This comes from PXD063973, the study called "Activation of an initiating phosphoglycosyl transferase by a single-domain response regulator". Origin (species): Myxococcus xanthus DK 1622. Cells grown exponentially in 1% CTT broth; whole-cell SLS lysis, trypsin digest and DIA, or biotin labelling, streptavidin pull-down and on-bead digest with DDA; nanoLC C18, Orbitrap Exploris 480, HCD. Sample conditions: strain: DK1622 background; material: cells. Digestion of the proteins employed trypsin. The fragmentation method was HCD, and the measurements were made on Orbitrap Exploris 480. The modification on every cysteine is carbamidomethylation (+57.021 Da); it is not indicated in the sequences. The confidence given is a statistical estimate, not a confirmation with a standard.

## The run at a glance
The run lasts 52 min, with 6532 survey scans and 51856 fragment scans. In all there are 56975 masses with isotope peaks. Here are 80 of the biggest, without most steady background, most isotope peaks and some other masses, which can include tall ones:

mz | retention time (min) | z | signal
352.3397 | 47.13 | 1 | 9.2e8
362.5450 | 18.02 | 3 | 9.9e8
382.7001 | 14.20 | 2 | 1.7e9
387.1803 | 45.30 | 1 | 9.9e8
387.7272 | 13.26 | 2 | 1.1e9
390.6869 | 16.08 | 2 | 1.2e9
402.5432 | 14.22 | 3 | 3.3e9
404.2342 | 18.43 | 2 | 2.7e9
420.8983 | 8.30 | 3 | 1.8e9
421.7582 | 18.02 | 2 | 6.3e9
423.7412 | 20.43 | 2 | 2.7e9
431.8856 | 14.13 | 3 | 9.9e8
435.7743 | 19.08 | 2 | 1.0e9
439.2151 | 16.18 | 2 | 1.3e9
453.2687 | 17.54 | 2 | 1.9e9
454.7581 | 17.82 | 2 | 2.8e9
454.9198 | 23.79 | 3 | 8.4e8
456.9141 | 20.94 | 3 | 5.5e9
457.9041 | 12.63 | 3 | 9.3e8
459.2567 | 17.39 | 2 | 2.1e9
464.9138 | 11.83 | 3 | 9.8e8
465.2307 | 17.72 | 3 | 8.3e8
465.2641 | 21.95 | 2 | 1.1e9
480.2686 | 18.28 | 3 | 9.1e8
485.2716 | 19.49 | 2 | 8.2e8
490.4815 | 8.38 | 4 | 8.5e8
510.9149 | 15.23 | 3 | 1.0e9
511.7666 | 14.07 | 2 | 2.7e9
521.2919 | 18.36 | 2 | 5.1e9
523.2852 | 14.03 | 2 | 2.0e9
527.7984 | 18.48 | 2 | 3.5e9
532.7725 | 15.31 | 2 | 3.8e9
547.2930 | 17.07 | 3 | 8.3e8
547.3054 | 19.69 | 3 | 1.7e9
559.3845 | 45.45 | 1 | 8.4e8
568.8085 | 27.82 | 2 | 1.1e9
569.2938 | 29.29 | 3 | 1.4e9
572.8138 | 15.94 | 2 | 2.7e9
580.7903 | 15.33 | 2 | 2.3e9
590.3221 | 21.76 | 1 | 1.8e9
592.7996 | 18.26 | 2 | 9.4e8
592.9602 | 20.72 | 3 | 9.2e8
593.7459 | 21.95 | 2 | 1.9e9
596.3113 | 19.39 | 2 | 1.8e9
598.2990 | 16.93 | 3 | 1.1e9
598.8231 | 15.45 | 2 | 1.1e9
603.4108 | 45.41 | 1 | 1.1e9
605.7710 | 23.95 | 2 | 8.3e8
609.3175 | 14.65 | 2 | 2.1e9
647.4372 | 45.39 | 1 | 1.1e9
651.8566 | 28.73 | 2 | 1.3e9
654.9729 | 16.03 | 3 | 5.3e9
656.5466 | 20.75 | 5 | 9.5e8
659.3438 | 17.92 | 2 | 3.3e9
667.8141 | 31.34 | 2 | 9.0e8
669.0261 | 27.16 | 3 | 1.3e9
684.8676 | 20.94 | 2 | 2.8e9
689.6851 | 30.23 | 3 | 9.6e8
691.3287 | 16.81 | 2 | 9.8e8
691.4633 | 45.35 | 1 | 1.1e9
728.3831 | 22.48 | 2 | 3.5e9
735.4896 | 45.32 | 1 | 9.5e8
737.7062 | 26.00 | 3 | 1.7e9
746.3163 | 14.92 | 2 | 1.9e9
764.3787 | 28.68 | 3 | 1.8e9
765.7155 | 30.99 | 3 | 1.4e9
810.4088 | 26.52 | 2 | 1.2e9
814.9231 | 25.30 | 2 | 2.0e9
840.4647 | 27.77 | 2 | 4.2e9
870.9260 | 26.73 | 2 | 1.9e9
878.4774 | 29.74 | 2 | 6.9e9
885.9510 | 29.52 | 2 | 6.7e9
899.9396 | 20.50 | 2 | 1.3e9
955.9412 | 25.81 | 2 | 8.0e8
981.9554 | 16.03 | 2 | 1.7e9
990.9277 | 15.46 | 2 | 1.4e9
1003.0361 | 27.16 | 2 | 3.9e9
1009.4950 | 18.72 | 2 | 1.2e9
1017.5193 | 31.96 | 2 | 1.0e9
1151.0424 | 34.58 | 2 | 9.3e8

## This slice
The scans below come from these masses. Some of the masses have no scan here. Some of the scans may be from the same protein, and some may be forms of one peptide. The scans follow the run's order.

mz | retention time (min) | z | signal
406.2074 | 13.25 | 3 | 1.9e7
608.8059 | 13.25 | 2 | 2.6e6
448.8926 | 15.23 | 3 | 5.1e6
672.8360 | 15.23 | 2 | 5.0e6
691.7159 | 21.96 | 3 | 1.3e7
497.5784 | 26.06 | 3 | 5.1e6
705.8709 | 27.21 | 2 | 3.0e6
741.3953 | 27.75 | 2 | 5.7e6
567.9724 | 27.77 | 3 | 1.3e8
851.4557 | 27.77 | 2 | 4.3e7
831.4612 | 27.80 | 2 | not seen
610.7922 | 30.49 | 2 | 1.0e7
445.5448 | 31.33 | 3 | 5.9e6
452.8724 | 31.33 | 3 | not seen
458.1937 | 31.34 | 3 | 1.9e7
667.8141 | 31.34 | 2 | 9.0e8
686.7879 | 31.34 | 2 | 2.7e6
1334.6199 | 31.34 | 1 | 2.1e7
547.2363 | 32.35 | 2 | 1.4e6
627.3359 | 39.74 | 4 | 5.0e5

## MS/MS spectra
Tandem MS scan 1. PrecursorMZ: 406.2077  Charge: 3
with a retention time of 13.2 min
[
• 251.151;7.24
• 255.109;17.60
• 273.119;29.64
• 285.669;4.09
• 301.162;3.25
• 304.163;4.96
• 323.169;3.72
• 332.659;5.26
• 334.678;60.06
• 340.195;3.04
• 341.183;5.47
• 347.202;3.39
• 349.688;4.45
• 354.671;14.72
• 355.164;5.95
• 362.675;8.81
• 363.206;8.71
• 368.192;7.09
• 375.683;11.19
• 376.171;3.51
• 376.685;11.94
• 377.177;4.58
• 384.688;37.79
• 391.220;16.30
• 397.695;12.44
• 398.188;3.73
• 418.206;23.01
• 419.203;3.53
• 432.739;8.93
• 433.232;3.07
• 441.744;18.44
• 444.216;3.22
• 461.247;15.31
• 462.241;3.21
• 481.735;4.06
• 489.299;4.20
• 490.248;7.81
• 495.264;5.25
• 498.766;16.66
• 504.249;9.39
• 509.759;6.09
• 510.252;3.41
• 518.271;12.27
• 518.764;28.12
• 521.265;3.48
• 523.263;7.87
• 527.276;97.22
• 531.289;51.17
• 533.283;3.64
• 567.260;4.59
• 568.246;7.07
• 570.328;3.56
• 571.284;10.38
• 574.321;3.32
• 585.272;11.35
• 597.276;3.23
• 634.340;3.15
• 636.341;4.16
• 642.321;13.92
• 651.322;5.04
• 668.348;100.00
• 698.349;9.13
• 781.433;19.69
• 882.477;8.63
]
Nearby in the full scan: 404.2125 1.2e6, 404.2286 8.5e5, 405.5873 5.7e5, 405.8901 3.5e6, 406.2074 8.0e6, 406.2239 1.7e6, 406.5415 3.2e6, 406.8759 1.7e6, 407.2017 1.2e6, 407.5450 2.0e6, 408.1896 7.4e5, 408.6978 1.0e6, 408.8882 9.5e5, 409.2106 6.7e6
Ion assignments:
mz,ion
304.163,y2
418.206,y3
531.289,y4
668.348,y5
334.678,y5(2+)
781.433,y6
391.220,y6(2+)
882.477,y7
441.744,y7(2+)
498.766,y8(2+)
527.276,y9(2+)
651.322,y5-NH3
432.739,y7-H2O(2+)
433.232,y7-NH3(2+)
490.248,y8-NH3(2+)
518.271,y9-H2O(2+)
518.764,y9-NH3(2+)
251.151,internal IH
255.109,internal GNT-H2O
273.119,internal GNT
Suggested sequence: YGNTIHLNER, probability 0.99

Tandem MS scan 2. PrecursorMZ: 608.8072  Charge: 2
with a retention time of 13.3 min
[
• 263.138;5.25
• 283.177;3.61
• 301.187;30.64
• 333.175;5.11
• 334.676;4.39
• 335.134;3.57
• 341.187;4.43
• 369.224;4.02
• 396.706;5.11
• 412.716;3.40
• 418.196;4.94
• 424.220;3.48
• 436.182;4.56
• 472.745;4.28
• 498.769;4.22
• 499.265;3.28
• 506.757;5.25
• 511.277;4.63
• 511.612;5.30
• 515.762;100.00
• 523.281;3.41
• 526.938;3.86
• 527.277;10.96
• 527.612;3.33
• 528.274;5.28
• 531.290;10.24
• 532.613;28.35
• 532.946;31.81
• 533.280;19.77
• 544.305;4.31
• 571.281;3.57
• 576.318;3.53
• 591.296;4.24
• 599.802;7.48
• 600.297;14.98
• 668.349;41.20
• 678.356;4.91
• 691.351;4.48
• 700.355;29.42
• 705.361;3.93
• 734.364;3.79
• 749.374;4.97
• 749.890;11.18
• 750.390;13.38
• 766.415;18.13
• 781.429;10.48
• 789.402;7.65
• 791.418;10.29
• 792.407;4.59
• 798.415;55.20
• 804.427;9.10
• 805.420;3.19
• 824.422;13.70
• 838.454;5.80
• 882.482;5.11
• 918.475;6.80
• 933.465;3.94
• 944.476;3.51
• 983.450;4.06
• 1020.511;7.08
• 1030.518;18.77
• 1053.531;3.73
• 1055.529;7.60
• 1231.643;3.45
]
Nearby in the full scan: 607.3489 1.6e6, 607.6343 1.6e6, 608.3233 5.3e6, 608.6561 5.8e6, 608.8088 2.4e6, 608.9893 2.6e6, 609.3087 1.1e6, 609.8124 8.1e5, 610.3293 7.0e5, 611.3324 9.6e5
Same neutral mass as scan 1, in a different charge state and at about the same time. Shared peaks include scan 1's y4, y5, y5(2+), y6, y7, y8(2+) and y9(2+).
Ion assignments:
mz,ion
531.290,y4
668.349,y5
334.676,y5(2+)
781.429,y6
882.482,y7
498.769,y8(2+)
1053.531,y9
527.277,y9(2+)
335.134,b3
436.182,b4
599.802,precursor-H2O(2+)
600.297,precursor-NH3(2+)
Suggested sequence: YGNTIHLNER, probability 0.99

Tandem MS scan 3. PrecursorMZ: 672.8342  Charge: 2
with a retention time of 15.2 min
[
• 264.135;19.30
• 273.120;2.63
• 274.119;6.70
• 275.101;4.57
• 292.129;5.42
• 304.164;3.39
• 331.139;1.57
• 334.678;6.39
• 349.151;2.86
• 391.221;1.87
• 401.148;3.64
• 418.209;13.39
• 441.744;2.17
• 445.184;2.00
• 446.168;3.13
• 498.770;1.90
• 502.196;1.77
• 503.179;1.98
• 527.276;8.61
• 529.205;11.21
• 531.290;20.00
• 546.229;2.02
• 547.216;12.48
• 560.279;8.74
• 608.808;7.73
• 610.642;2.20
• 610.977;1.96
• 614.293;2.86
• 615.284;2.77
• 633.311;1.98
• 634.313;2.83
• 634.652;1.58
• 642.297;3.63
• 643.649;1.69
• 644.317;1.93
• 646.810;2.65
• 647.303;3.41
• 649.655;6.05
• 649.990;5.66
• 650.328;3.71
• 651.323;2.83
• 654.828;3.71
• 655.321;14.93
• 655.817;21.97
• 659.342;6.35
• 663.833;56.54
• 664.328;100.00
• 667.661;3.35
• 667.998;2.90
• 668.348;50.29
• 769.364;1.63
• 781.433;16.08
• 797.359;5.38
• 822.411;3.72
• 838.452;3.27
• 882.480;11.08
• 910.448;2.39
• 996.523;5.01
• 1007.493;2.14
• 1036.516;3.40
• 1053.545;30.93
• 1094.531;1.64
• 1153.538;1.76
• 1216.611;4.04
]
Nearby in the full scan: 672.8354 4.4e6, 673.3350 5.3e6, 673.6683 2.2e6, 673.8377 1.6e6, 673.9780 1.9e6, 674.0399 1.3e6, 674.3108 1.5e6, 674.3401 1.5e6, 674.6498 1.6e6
Relative to scan 1, this peptide measures about 128.05 Da heavier. Shared peaks include that scan's y5, y5(2+), y6, y6(2+), y7, y7(2+), y8(2+) and y9(2+).
Ion assignments:
mz,ion
304.164,y2
418.209,y3
531.290,y4
668.348,y5
334.678,y5(2+)
781.433,y6
391.221,y6(2+)
882.480,y7
441.744,y7(2+)
996.523,y8
498.770,y8(2+)
1053.545,y9
527.276,y9(2+)
1216.611,y10
608.808,y10(2+)
292.129,b2
349.151,b3
651.323,y5-NH3
1036.516,y9-NH3
274.119,b2-H2O
275.101,b2-NH3
331.139,b3-H2O
445.184,b4-H2O
446.168,b4-NH3
546.229,b5-H2O
547.216,b5-NH3
797.359,b7-NH3
910.448,b8-NH3
1153.538,b10-NH3
264.135,a2
663.833,precursor-H2O(2+)
664.328,precursor-NH3(2+)
273.120,internal GNT
Suggested sequence: QYGNTIHLNER, probability 0.99

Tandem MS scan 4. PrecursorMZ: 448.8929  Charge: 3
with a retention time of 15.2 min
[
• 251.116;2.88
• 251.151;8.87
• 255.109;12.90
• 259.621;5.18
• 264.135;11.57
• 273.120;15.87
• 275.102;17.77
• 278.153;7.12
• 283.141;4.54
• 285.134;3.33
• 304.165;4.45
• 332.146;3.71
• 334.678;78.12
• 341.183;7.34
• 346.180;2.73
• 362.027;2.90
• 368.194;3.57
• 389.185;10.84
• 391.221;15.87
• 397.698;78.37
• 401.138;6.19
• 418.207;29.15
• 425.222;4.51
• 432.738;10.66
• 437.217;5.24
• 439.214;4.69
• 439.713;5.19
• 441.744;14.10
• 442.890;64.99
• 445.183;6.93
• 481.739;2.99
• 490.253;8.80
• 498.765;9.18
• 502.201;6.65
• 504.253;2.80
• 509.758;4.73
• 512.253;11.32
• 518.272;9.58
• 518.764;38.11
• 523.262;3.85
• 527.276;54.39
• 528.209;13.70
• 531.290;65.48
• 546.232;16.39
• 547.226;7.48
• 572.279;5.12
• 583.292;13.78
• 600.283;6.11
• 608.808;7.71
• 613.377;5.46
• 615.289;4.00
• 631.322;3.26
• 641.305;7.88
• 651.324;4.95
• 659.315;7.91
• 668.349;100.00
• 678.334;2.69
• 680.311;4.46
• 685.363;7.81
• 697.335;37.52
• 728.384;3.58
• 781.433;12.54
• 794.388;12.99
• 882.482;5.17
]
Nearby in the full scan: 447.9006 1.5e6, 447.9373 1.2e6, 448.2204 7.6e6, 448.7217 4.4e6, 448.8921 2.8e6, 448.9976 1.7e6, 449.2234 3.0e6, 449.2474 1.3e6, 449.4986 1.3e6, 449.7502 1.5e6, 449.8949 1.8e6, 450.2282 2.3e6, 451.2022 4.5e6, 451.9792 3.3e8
The same neutral mass as scan 3, in a different charge state and at about the same time. Shared peaks include that scan's y5(2+), y6, y6(2+), y7, y7(2+), y8(2+), y9(2+) and y10(2+).
Ion assignments:
mz,ion
304.165,y2
418.207,y3
531.290,y4
668.349,y5
334.678,y5(2+)
781.433,y6
391.221,y6(2+)
882.482,y7
441.744,y7(2+)
498.765,y8(2+)
527.276,y9(2+)
608.808,y10(2+)
651.324,y5-NH3
432.738,y7-H2O(2+)
490.253,y8-NH3(2+)
518.272,y9-H2O(2+)
518.764,y9-NH3(2+)
275.102,b2-NH3
445.183,b4-H2O
546.232,b5-H2O
659.315,b6-H2O
512.253,b9-H2O(2+)
264.135,a2
442.890,precursor-H2O(3+)
251.151,internal IH
255.109,internal GNT-H2O
273.120,internal GNT
Suggested sequence: QYGNTIHLNER, probability 0.99

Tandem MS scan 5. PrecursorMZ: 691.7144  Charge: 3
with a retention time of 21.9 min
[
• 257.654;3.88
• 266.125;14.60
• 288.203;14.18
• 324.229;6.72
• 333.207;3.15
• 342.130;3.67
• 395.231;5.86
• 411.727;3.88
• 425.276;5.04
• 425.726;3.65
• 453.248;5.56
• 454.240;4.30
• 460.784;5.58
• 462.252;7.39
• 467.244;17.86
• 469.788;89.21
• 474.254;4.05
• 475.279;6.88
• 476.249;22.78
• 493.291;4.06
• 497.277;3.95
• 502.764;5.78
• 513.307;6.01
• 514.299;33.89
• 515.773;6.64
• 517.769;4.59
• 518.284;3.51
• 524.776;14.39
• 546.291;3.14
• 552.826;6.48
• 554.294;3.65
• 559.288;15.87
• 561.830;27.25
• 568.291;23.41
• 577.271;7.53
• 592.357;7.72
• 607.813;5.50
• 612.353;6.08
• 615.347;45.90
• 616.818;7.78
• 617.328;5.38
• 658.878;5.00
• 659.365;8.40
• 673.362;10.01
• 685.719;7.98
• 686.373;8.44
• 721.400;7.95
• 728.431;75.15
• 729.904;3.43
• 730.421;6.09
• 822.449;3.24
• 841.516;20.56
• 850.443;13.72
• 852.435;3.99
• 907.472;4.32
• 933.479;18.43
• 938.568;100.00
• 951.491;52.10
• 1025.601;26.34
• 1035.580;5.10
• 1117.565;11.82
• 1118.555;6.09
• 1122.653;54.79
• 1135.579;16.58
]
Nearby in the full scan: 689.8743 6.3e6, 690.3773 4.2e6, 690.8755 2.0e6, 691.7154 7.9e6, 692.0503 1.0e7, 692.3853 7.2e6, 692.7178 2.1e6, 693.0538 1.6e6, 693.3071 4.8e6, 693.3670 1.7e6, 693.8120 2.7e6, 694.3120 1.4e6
Ion assignments:
mz,ion
288.203,y2
514.299,y4
257.654,y4(2+)
615.347,y5
728.431,y6
841.516,y7
938.568,y8
469.788,y8(2+)
1025.601,y9
513.307,y9(2+)
1122.653,y10
561.830,y10(2+)
612.353,y11(2+)
266.125,b2
493.291,b4
592.357,b5
721.400,b6
850.443,b7
425.726,b7(2+)
951.491,b8
476.249,b8(2+)
524.776,b9(2+)
1135.579,b10
568.291,b10(2+)
616.818,b11(2+)
673.362,b12(2+)
729.904,b13(2+)
497.277,y4-NH3
460.784,y8-H2O(2+)
552.826,y10-H2O(2+)
475.279,b4-H2O
933.479,b8-H2O
467.244,b8-H2O(2+)
515.773,b9-H2O(2+)
1117.565,b10-H2O
1118.555,b10-NH3
559.288,b10-H2O(2+)
607.813,b11-H2O(2+)
822.449,a7
685.719,precursor-H2O(3+)
324.229,internal PIL
395.231,internal PSPI
425.276,internal PILT
Suggested sequence: HQKVVEETPSPILTPELR, probability 0.99

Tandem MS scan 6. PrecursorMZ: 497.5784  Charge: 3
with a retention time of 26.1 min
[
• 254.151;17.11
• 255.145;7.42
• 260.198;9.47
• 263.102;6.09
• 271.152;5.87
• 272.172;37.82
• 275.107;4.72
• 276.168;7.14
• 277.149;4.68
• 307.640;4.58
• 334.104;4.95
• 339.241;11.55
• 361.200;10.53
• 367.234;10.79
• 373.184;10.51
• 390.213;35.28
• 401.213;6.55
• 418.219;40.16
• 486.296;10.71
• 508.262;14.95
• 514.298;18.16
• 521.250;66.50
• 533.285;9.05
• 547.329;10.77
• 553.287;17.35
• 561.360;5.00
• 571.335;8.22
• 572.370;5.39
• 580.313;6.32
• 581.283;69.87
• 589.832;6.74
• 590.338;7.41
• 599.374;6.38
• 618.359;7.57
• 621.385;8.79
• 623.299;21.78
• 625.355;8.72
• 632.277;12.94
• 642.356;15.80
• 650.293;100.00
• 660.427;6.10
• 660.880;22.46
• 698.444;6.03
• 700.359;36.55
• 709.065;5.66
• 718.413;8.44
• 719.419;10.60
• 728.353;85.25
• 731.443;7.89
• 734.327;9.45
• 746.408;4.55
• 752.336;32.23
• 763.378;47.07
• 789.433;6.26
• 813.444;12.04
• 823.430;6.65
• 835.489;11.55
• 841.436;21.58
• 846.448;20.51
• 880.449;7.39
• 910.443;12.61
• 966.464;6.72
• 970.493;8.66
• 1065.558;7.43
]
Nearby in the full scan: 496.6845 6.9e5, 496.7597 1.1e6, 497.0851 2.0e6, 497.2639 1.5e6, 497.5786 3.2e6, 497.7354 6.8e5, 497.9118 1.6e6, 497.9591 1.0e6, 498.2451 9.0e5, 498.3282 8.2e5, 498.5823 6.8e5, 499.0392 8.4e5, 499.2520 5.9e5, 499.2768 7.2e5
Ion assignments:
mz,ion
276.168,y2
390.213,y3
521.250,y4
650.293,y5
763.378,y6
910.443,y7
271.152,b2
418.219,b3
581.283,b4
728.353,b5
841.436,b6
373.184,y3-NH3
632.277,y5-H2O
823.430,b6-H2O
553.287,a4
700.359,a5
813.444,a6
Suggested sequence: RNFYFLEMNTR, probability 0.99

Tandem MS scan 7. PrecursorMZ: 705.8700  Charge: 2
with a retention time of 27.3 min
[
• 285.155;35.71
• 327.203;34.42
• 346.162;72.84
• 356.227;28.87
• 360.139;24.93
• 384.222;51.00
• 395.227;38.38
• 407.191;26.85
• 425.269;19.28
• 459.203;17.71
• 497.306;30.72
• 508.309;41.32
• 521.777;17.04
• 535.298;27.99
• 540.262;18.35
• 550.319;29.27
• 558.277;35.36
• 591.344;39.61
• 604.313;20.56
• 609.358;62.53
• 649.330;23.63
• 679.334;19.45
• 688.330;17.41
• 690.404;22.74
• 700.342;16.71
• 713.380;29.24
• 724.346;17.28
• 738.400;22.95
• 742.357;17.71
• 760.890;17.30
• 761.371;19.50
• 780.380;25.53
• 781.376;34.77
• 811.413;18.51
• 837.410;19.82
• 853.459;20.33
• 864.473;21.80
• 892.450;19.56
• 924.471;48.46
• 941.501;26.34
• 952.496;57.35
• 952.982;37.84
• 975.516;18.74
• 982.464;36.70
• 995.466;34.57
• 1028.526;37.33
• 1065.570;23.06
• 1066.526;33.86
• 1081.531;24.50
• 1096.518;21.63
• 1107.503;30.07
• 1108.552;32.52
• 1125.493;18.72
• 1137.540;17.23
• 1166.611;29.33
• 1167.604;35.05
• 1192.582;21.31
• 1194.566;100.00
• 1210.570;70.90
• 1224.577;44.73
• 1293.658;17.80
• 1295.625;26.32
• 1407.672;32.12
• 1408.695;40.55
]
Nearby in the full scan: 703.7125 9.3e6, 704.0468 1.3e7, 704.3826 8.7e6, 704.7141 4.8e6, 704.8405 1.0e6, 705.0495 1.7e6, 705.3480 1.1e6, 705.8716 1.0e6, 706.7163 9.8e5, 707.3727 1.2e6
Ion assignments:
mz,ion
346.162,y3
853.459,y8
558.277,b5
742.357,b7
952.496,b9
1065.570,b10
1166.611,b11
738.400,y7-H2O
1194.566,y11-H2O
1293.658,y12-H2O
540.262,b5-H2O
724.346,b7-H2O
360.139,internal EET
395.227,internal PSPI
459.203,internal VEET
508.309,internal PSPIL
609.358,internal PSPILT
1167.604,b11 13C
Suggested sequence: VVEETPSPILTPE, probability 0.75

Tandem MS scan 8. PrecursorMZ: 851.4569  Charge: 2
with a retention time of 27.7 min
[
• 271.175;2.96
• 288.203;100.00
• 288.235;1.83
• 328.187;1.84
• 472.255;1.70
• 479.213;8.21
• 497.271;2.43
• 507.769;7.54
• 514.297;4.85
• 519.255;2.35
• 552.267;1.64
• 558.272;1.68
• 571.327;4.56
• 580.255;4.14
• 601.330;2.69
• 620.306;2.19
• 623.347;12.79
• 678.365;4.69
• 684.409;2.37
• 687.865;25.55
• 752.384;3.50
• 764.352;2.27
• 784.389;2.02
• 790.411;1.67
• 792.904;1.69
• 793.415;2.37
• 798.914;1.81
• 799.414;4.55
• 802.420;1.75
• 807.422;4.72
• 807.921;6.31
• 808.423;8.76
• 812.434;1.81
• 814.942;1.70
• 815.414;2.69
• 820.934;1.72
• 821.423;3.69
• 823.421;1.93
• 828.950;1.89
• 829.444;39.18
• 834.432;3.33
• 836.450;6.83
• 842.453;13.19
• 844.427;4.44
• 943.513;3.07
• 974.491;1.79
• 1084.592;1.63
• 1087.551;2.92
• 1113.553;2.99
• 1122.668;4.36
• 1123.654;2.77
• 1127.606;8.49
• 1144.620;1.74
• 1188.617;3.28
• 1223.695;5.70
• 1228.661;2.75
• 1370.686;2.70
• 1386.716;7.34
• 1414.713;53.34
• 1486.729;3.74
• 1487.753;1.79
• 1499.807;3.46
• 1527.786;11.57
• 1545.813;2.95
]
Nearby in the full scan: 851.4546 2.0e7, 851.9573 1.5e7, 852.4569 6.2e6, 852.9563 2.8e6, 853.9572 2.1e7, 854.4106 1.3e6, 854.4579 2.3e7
Relative to scan 5, the neutral mass is about 371.22 Da lighter. Shared peaks include scan 5's y2, y4 and y10. Shifted by that mass: that scan's b7 to 479.213 (b4 here), b8 to 580.255 (b5 here), b10 to 764.352 (b7 here).
Ion assignments:
mz,ion
288.203,y2
514.297,y4
1122.668,y10
1223.695,y11
687.865,y12(2+)
752.384,y13(2+)
328.187,b3
479.213,b4
580.255,b5
764.352,b7
974.491,b9
1087.551,b10
1188.617,b11
1414.713,b13
1527.786,b14
271.175,y2-NH3
497.271,y4-NH3
1486.729,y13-NH3
792.904,y14-H2O(2+)
793.415,y14-NH3(2+)
552.267,a5
1386.716,a13
842.453,precursor-H2O(2+)
Suggested sequence: VVEETPSPILTPELR + a sodium ion in place of a proton (+21.982 Da) (site open), probability 0.90

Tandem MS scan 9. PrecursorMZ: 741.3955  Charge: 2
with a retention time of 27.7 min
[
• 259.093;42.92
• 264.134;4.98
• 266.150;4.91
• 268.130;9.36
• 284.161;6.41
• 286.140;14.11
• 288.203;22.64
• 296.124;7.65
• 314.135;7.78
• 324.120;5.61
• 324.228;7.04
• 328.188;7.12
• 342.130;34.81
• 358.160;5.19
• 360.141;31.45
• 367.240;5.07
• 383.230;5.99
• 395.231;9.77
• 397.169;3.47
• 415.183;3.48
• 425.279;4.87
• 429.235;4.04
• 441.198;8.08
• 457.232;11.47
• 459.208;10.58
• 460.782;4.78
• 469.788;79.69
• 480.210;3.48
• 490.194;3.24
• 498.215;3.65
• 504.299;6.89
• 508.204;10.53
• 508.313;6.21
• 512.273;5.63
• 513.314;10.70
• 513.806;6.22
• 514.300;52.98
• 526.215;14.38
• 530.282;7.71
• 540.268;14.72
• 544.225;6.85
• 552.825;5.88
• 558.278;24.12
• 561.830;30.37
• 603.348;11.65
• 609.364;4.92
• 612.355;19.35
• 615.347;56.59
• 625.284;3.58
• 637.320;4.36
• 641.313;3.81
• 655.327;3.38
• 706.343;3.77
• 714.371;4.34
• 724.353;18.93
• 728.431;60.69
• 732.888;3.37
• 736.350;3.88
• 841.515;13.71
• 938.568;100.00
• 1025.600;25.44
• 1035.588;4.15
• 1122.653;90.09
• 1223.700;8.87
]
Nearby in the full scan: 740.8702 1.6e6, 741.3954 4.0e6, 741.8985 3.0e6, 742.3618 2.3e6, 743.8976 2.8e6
Against scan 5, the neutral mass is about 591.34 Da lighter. The peaks in common include scan 5's y6, y7, y8, y8(2+), y9, y10, y10(2+) and y11(2+). Moved by the same mass: scan 5's b7 to 259.093 (b2 here), b8 to 360.141 (b3 here), b10 to 544.225 (b5 here).
Ion assignments:
mz,ion
288.203,y2
514.300,y4
615.347,y5
728.431,y6
841.515,y7
938.568,y8
469.788,y8(2+)
1025.600,y9
1122.653,y10
561.830,y10(2+)
1223.700,y11
612.355,y11(2+)
259.093,b2
360.141,b3
544.225,b5
460.782,y8-H2O(2+)
504.299,y9-H2O(2+)
552.825,y10-H2O(2+)
603.348,y11-H2O(2+)
342.130,b3-H2O
526.215,b5-H2O
736.350,b7-H2O
732.888,precursor-NH3(2+)
268.130,internal TPS-H2O
286.140,internal TPS
324.228,internal PIL
395.231,internal PSPI
415.183,internal ETPS
425.279,internal PILT
508.313,internal PSPIL
609.364,internal PSPILT
Suggested sequence: EETPSPILTPELR, probability 0.99

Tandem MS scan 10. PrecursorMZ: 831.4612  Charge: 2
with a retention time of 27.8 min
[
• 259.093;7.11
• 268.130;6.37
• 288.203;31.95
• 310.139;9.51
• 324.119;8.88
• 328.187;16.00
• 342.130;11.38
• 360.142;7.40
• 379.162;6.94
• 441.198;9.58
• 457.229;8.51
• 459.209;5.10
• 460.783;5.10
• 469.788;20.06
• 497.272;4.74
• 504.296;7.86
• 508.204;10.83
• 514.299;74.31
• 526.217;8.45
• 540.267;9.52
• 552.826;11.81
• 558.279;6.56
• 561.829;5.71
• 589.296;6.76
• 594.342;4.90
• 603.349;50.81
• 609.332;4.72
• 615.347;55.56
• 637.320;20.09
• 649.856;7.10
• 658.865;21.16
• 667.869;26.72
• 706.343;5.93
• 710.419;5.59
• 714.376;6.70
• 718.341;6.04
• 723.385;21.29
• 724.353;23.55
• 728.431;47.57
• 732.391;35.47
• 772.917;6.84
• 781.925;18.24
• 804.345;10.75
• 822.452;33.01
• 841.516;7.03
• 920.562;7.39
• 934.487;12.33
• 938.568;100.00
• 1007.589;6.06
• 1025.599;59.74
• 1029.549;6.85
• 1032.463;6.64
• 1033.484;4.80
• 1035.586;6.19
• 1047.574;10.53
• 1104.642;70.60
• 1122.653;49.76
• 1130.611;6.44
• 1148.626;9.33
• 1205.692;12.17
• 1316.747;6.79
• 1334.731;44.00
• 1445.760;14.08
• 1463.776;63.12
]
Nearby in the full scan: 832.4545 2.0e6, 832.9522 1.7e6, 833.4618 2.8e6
Relative to scan 8, this peptide measures about 39.99 Da lighter. Recurring here: scan 8's b3, y2 and y4. Moved by the same mass, divided by the ion's charge: scan 8's b7 to 724.353, b9 to 934.487, b10 to 1047.574, b11 to 1148.626, y12(2+) to 667.869.
Ion assignments:
mz,ion
288.203,y2
514.299,y4
615.347,y5
728.431,y6
841.516,y7
938.568,y8
469.788,y8(2+)
1007.589,y9
504.296,y9(2+)
1104.642,y10
552.826,y10(2+)
1205.692,y11
603.349,y11(2+)
1334.731,y12
667.869,y12(2+)
1463.776,y13
732.391,y13(2+)
781.925,y14(2+)
328.187,b3
457.229,b4
558.279,b5
724.353,b7
934.487,b9
1047.574,b10
1148.626,b11
497.272,y4-NH3
710.419,y6-H2O
920.562,y8-H2O
460.783,y8-H2O(2+)
594.342,y11-H2O(2+)
658.865,y12-H2O(2+)
1445.760,y13-H2O
723.385,y13-H2O(2+)
772.917,y14-H2O(2+)
540.267,b5-H2O
637.320,b6-H2O
706.343,b7-H2O
1130.611,b11-H2O
822.452,precursor-H2O(2+)
259.093,internal EE
268.130,internal TPS[Dehydrated]
342.130,internal EET-H2O
360.142,internal EET
459.209,internal VEET
Suggested sequence: VVEETPS[Dehydrated]PILTPELR, probability 0.55 / VVEET[Dehydrated]PSPILTPELR, probability 0.30

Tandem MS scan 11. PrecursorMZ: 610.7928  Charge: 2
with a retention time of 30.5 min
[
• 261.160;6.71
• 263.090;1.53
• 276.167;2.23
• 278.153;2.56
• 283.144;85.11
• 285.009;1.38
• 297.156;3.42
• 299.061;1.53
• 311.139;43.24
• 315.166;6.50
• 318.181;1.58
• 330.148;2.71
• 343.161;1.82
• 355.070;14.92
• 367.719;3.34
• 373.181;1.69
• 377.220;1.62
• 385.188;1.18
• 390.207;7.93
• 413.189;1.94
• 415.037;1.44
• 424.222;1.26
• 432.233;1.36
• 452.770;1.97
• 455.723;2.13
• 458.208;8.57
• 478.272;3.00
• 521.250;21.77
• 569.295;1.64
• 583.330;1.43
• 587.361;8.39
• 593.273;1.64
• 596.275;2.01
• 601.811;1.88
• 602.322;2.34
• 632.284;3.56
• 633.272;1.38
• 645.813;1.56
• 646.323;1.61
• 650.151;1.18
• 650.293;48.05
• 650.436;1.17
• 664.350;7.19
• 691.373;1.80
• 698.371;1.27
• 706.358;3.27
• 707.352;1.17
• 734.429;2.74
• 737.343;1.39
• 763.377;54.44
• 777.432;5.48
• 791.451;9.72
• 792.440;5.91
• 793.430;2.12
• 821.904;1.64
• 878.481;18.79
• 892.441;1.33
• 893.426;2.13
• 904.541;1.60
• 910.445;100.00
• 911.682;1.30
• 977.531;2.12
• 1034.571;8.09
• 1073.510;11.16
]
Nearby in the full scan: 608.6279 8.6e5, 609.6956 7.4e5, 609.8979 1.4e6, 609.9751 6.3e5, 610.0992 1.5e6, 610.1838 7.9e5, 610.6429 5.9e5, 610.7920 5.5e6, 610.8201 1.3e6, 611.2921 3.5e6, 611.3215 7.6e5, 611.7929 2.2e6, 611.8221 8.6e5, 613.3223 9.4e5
Compared with scan 6, the neutral mass is about 270.14 Da lighter. Recurring here: that scan's y2, y3, y4, y5, y6 and y7. Shifted by that mass: that scan's b4 to 311.139 (b2 here), b5 to 458.208 (b3 here).
Ion assignments:
mz,ion
276.167,y2
390.207,y3
521.250,y4
650.293,y5
763.377,y6
910.445,y7
455.723,y7(2+)
1073.510,y8
311.139,b2
458.208,b3
373.181,y3-NH3
632.284,y5-H2O
633.272,y5-NH3
892.441,y7-H2O
893.426,y7-NH3
283.144,a2
261.160,internal FL
424.222,internal YFL
Suggested sequence: FYFLEMNTR, probability 0.85 / FYFIEMNTR, probability 0.10

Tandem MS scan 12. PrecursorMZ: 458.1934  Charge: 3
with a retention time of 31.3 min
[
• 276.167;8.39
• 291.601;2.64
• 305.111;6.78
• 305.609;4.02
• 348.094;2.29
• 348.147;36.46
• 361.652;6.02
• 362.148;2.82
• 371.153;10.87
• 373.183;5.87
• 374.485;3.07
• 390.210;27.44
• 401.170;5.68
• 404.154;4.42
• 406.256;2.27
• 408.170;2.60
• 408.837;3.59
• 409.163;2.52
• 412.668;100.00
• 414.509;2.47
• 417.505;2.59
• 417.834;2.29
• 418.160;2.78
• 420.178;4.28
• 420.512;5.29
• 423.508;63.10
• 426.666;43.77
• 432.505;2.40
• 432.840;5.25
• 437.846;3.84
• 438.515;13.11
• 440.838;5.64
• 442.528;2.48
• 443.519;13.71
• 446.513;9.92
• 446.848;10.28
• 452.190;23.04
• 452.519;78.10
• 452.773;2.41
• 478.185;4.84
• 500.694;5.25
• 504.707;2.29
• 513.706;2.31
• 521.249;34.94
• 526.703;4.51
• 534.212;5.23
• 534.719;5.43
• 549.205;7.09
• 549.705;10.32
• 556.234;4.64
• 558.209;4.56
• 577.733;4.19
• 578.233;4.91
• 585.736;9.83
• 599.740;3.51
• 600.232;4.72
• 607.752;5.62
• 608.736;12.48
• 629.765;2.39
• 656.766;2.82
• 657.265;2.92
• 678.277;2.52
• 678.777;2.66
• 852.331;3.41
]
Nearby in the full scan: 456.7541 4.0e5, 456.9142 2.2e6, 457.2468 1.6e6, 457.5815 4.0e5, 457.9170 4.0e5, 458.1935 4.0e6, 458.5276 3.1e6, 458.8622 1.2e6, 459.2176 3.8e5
Relative to scan 6, this peptide measures about 118.15 Da lighter. Recurring here: scan 6's y2, y3 and y4.
Ion assignments:
mz,ion
276.167,y2
390.210,y3
521.249,y4
401.170,y6(2+)
556.234,y8(2+)
629.765,y9(2+)
420.178,y9(3+)
852.331,b6
373.183,y3-NH3
452.190,precursor-H2O(3+)
452.519,precursor-NH3(3+)
420.512,y9(3+) 13C
Suggested sequence: NFYFLEMNTR + a calcium ion in place of two protons (+37.947 Da) (site open), probability 0.90

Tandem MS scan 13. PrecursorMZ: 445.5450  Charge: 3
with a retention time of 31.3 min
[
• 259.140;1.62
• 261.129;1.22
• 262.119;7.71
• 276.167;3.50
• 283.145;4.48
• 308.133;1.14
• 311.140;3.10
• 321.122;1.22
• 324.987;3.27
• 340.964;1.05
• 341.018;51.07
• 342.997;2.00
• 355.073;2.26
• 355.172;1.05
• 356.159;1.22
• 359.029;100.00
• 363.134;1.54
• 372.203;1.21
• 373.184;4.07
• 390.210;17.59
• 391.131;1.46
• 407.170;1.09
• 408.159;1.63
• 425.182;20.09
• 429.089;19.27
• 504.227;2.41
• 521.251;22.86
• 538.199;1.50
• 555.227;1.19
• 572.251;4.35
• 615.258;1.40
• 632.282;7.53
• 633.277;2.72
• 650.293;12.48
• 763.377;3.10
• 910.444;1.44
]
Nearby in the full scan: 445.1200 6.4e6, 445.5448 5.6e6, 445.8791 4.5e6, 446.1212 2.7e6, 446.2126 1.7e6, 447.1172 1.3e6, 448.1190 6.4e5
Relative to scan 12, this peptide measures about 37.95 Da lighter. Shared peaks include scan 12's y2, y3 and y4.
Ion assignments:
mz,ion
276.167,y2
390.210,y3
521.251,y4
261.129,y4(2+)
650.293,y5
763.377,y6
910.444,y7
262.119,b2
425.182,b3
572.251,b4
259.140,y2-NH3
372.203,y3-H2O
373.184,y3-NH3
504.227,y4-NH3
632.282,y5-H2O
407.170,b3-H2O
408.159,b3-NH3
555.227,b4-NH3
Suggested sequence: NFYFLEMNTR, probability 0.99

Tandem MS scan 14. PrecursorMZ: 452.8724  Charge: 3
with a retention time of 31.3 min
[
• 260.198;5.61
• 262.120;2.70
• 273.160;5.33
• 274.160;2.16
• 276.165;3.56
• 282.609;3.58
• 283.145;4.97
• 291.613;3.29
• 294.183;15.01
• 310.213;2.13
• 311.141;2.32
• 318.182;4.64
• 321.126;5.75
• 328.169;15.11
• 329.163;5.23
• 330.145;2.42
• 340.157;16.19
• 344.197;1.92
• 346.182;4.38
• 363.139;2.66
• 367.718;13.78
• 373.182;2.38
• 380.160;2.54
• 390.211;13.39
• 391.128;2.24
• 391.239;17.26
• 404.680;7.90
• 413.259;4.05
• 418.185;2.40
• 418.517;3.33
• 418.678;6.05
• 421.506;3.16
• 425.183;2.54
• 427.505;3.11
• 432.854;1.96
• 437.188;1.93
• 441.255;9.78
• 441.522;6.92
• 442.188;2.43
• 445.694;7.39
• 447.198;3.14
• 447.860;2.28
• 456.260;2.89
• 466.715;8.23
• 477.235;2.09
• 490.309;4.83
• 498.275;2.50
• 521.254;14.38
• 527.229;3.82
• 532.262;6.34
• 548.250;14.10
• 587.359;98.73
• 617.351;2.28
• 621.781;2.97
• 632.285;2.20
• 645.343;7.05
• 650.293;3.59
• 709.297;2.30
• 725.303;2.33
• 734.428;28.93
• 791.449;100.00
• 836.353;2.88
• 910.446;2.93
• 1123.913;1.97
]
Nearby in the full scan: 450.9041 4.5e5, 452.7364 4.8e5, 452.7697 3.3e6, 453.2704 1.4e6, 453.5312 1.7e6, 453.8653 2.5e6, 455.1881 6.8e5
Ion assignments:
mz,ion
276.165,y2
390.211,y3
521.254,y4
466.715,y7(2+)
548.250,y8(2+)
621.781,y9(2+)
262.120,b2
425.183,b3
836.353,b6
373.182,y3-NH3
447.198,precursor-NH3(3+)
Suggested sequence: NFYFLEMNTR and a sodium ion in place of a proton (+21.982 Da), position not fixed by the fragments, probability 0.40

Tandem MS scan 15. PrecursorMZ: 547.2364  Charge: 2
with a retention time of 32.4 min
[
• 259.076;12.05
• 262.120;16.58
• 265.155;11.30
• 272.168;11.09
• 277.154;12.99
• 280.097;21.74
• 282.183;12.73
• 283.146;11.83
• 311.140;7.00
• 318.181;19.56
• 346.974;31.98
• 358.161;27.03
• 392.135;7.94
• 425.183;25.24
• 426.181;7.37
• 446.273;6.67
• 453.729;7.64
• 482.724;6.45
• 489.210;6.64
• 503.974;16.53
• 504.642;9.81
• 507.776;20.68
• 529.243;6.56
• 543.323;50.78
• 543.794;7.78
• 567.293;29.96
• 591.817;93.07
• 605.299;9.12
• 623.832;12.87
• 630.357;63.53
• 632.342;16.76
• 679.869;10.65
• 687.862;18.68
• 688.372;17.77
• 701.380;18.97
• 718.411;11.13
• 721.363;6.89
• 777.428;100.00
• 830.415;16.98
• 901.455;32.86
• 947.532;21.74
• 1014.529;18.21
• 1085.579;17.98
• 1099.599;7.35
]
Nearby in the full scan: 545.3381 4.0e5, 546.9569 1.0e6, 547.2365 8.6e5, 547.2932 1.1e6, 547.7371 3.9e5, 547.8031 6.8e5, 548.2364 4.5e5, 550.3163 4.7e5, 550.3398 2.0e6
Ion assignments:
mz,ion
280.097,y2
262.120,b2
425.183,b3
Suggested sequence: NFYFLEM[Oxidation]N, probability 0.30

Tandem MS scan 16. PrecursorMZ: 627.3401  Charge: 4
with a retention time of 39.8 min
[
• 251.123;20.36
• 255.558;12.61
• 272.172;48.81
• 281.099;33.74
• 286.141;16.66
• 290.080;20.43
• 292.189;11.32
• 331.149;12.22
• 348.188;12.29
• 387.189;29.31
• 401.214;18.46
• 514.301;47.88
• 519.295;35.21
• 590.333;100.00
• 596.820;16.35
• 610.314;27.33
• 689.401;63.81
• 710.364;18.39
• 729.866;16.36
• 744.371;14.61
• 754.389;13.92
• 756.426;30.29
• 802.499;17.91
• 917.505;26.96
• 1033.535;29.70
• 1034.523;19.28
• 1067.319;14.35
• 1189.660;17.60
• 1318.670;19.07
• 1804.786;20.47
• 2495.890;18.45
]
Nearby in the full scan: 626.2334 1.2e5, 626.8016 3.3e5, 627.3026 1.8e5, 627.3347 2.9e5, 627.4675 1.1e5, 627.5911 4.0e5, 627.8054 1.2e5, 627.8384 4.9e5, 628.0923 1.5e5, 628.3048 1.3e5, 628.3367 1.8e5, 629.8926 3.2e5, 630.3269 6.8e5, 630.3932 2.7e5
Ion assignments:
mz,ion
519.295,y4
590.333,y5
689.401,y6
802.499,y7
917.505,y8
1033.535,b9
610.314,b10(2+)
1318.670,b11
710.364,b12(2+)
729.866,b13-H2O(2+)
286.141,internal GLD
387.189,internal TGLD
Suggested sequence: LQVEHPVTEWVTGLDLVAMQIK, probability 0.90

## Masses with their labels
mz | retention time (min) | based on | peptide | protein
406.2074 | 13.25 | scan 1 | YGNTIHLNER | pccA
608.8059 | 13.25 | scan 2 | YGNTIHLNER | pccA
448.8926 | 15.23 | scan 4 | QYGNTIHLNER | pccA
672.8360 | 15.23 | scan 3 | QYGNTIHLNER | pccA
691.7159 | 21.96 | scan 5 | HQKVVEETPSPILTPELR | pccA
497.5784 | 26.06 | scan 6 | RNFYFLEMNTR | pccA
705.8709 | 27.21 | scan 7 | VVEETPSPILTPE (uncertain) | pccA, if the peptide is right
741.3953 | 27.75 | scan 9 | EETPSPILTPELR | pccA
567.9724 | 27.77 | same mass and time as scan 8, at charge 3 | VVEETPSPILTPELR + a sodium ion in place of a proton (+21.982 Da) (site open) | pccA
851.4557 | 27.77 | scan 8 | VVEETPSPILTPELR plus a sodium ion in place of a proton (+21.982 Da), site not determined | pccA
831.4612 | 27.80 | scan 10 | VVEETPS[Dehydrated]PILTPELR (site uncertain) | pccA
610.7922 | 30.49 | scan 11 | FYFLEMNTR | pccA
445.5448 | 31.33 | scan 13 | NFYFLEMNTR | pccA
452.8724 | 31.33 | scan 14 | NFYFLEMNTR plus a sodium ion in place of a proton (+21.982 Da), site not determined (only a guess) | pccA, if the peptide is right
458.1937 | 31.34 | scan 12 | NFYFLEMNTR plus a calcium ion in place of two protons (+37.947 Da), site not determined | pccA
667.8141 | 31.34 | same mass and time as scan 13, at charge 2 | NFYFLEMNTR | pccA
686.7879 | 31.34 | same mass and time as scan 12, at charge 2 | NFYFLEMNTR with a calcium ion in place of two protons (+37.947 Da) (unlocalised) | pccA
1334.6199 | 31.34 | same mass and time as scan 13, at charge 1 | NFYFLEMNTR | pccA
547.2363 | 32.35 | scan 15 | NFYFLEM[Oxidation]N (only a guess) | pccA, if the peptide is right
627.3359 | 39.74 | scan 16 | LQVEHPVTEWVTGLDLVAMQIK | pccA

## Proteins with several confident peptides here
- Scans 1, 2, 3, 4, 5, 6, 8, 9, 10, 11, 12, 13 and 16: 9 peptides of Propionyl-CoA carboxylase, alpha subunit (pccA, Q1DDA2). These scans cover residues 219-229, 237-254 and 284-316 of its 505 residues. Scans 7, 14 and 15 may belong here too.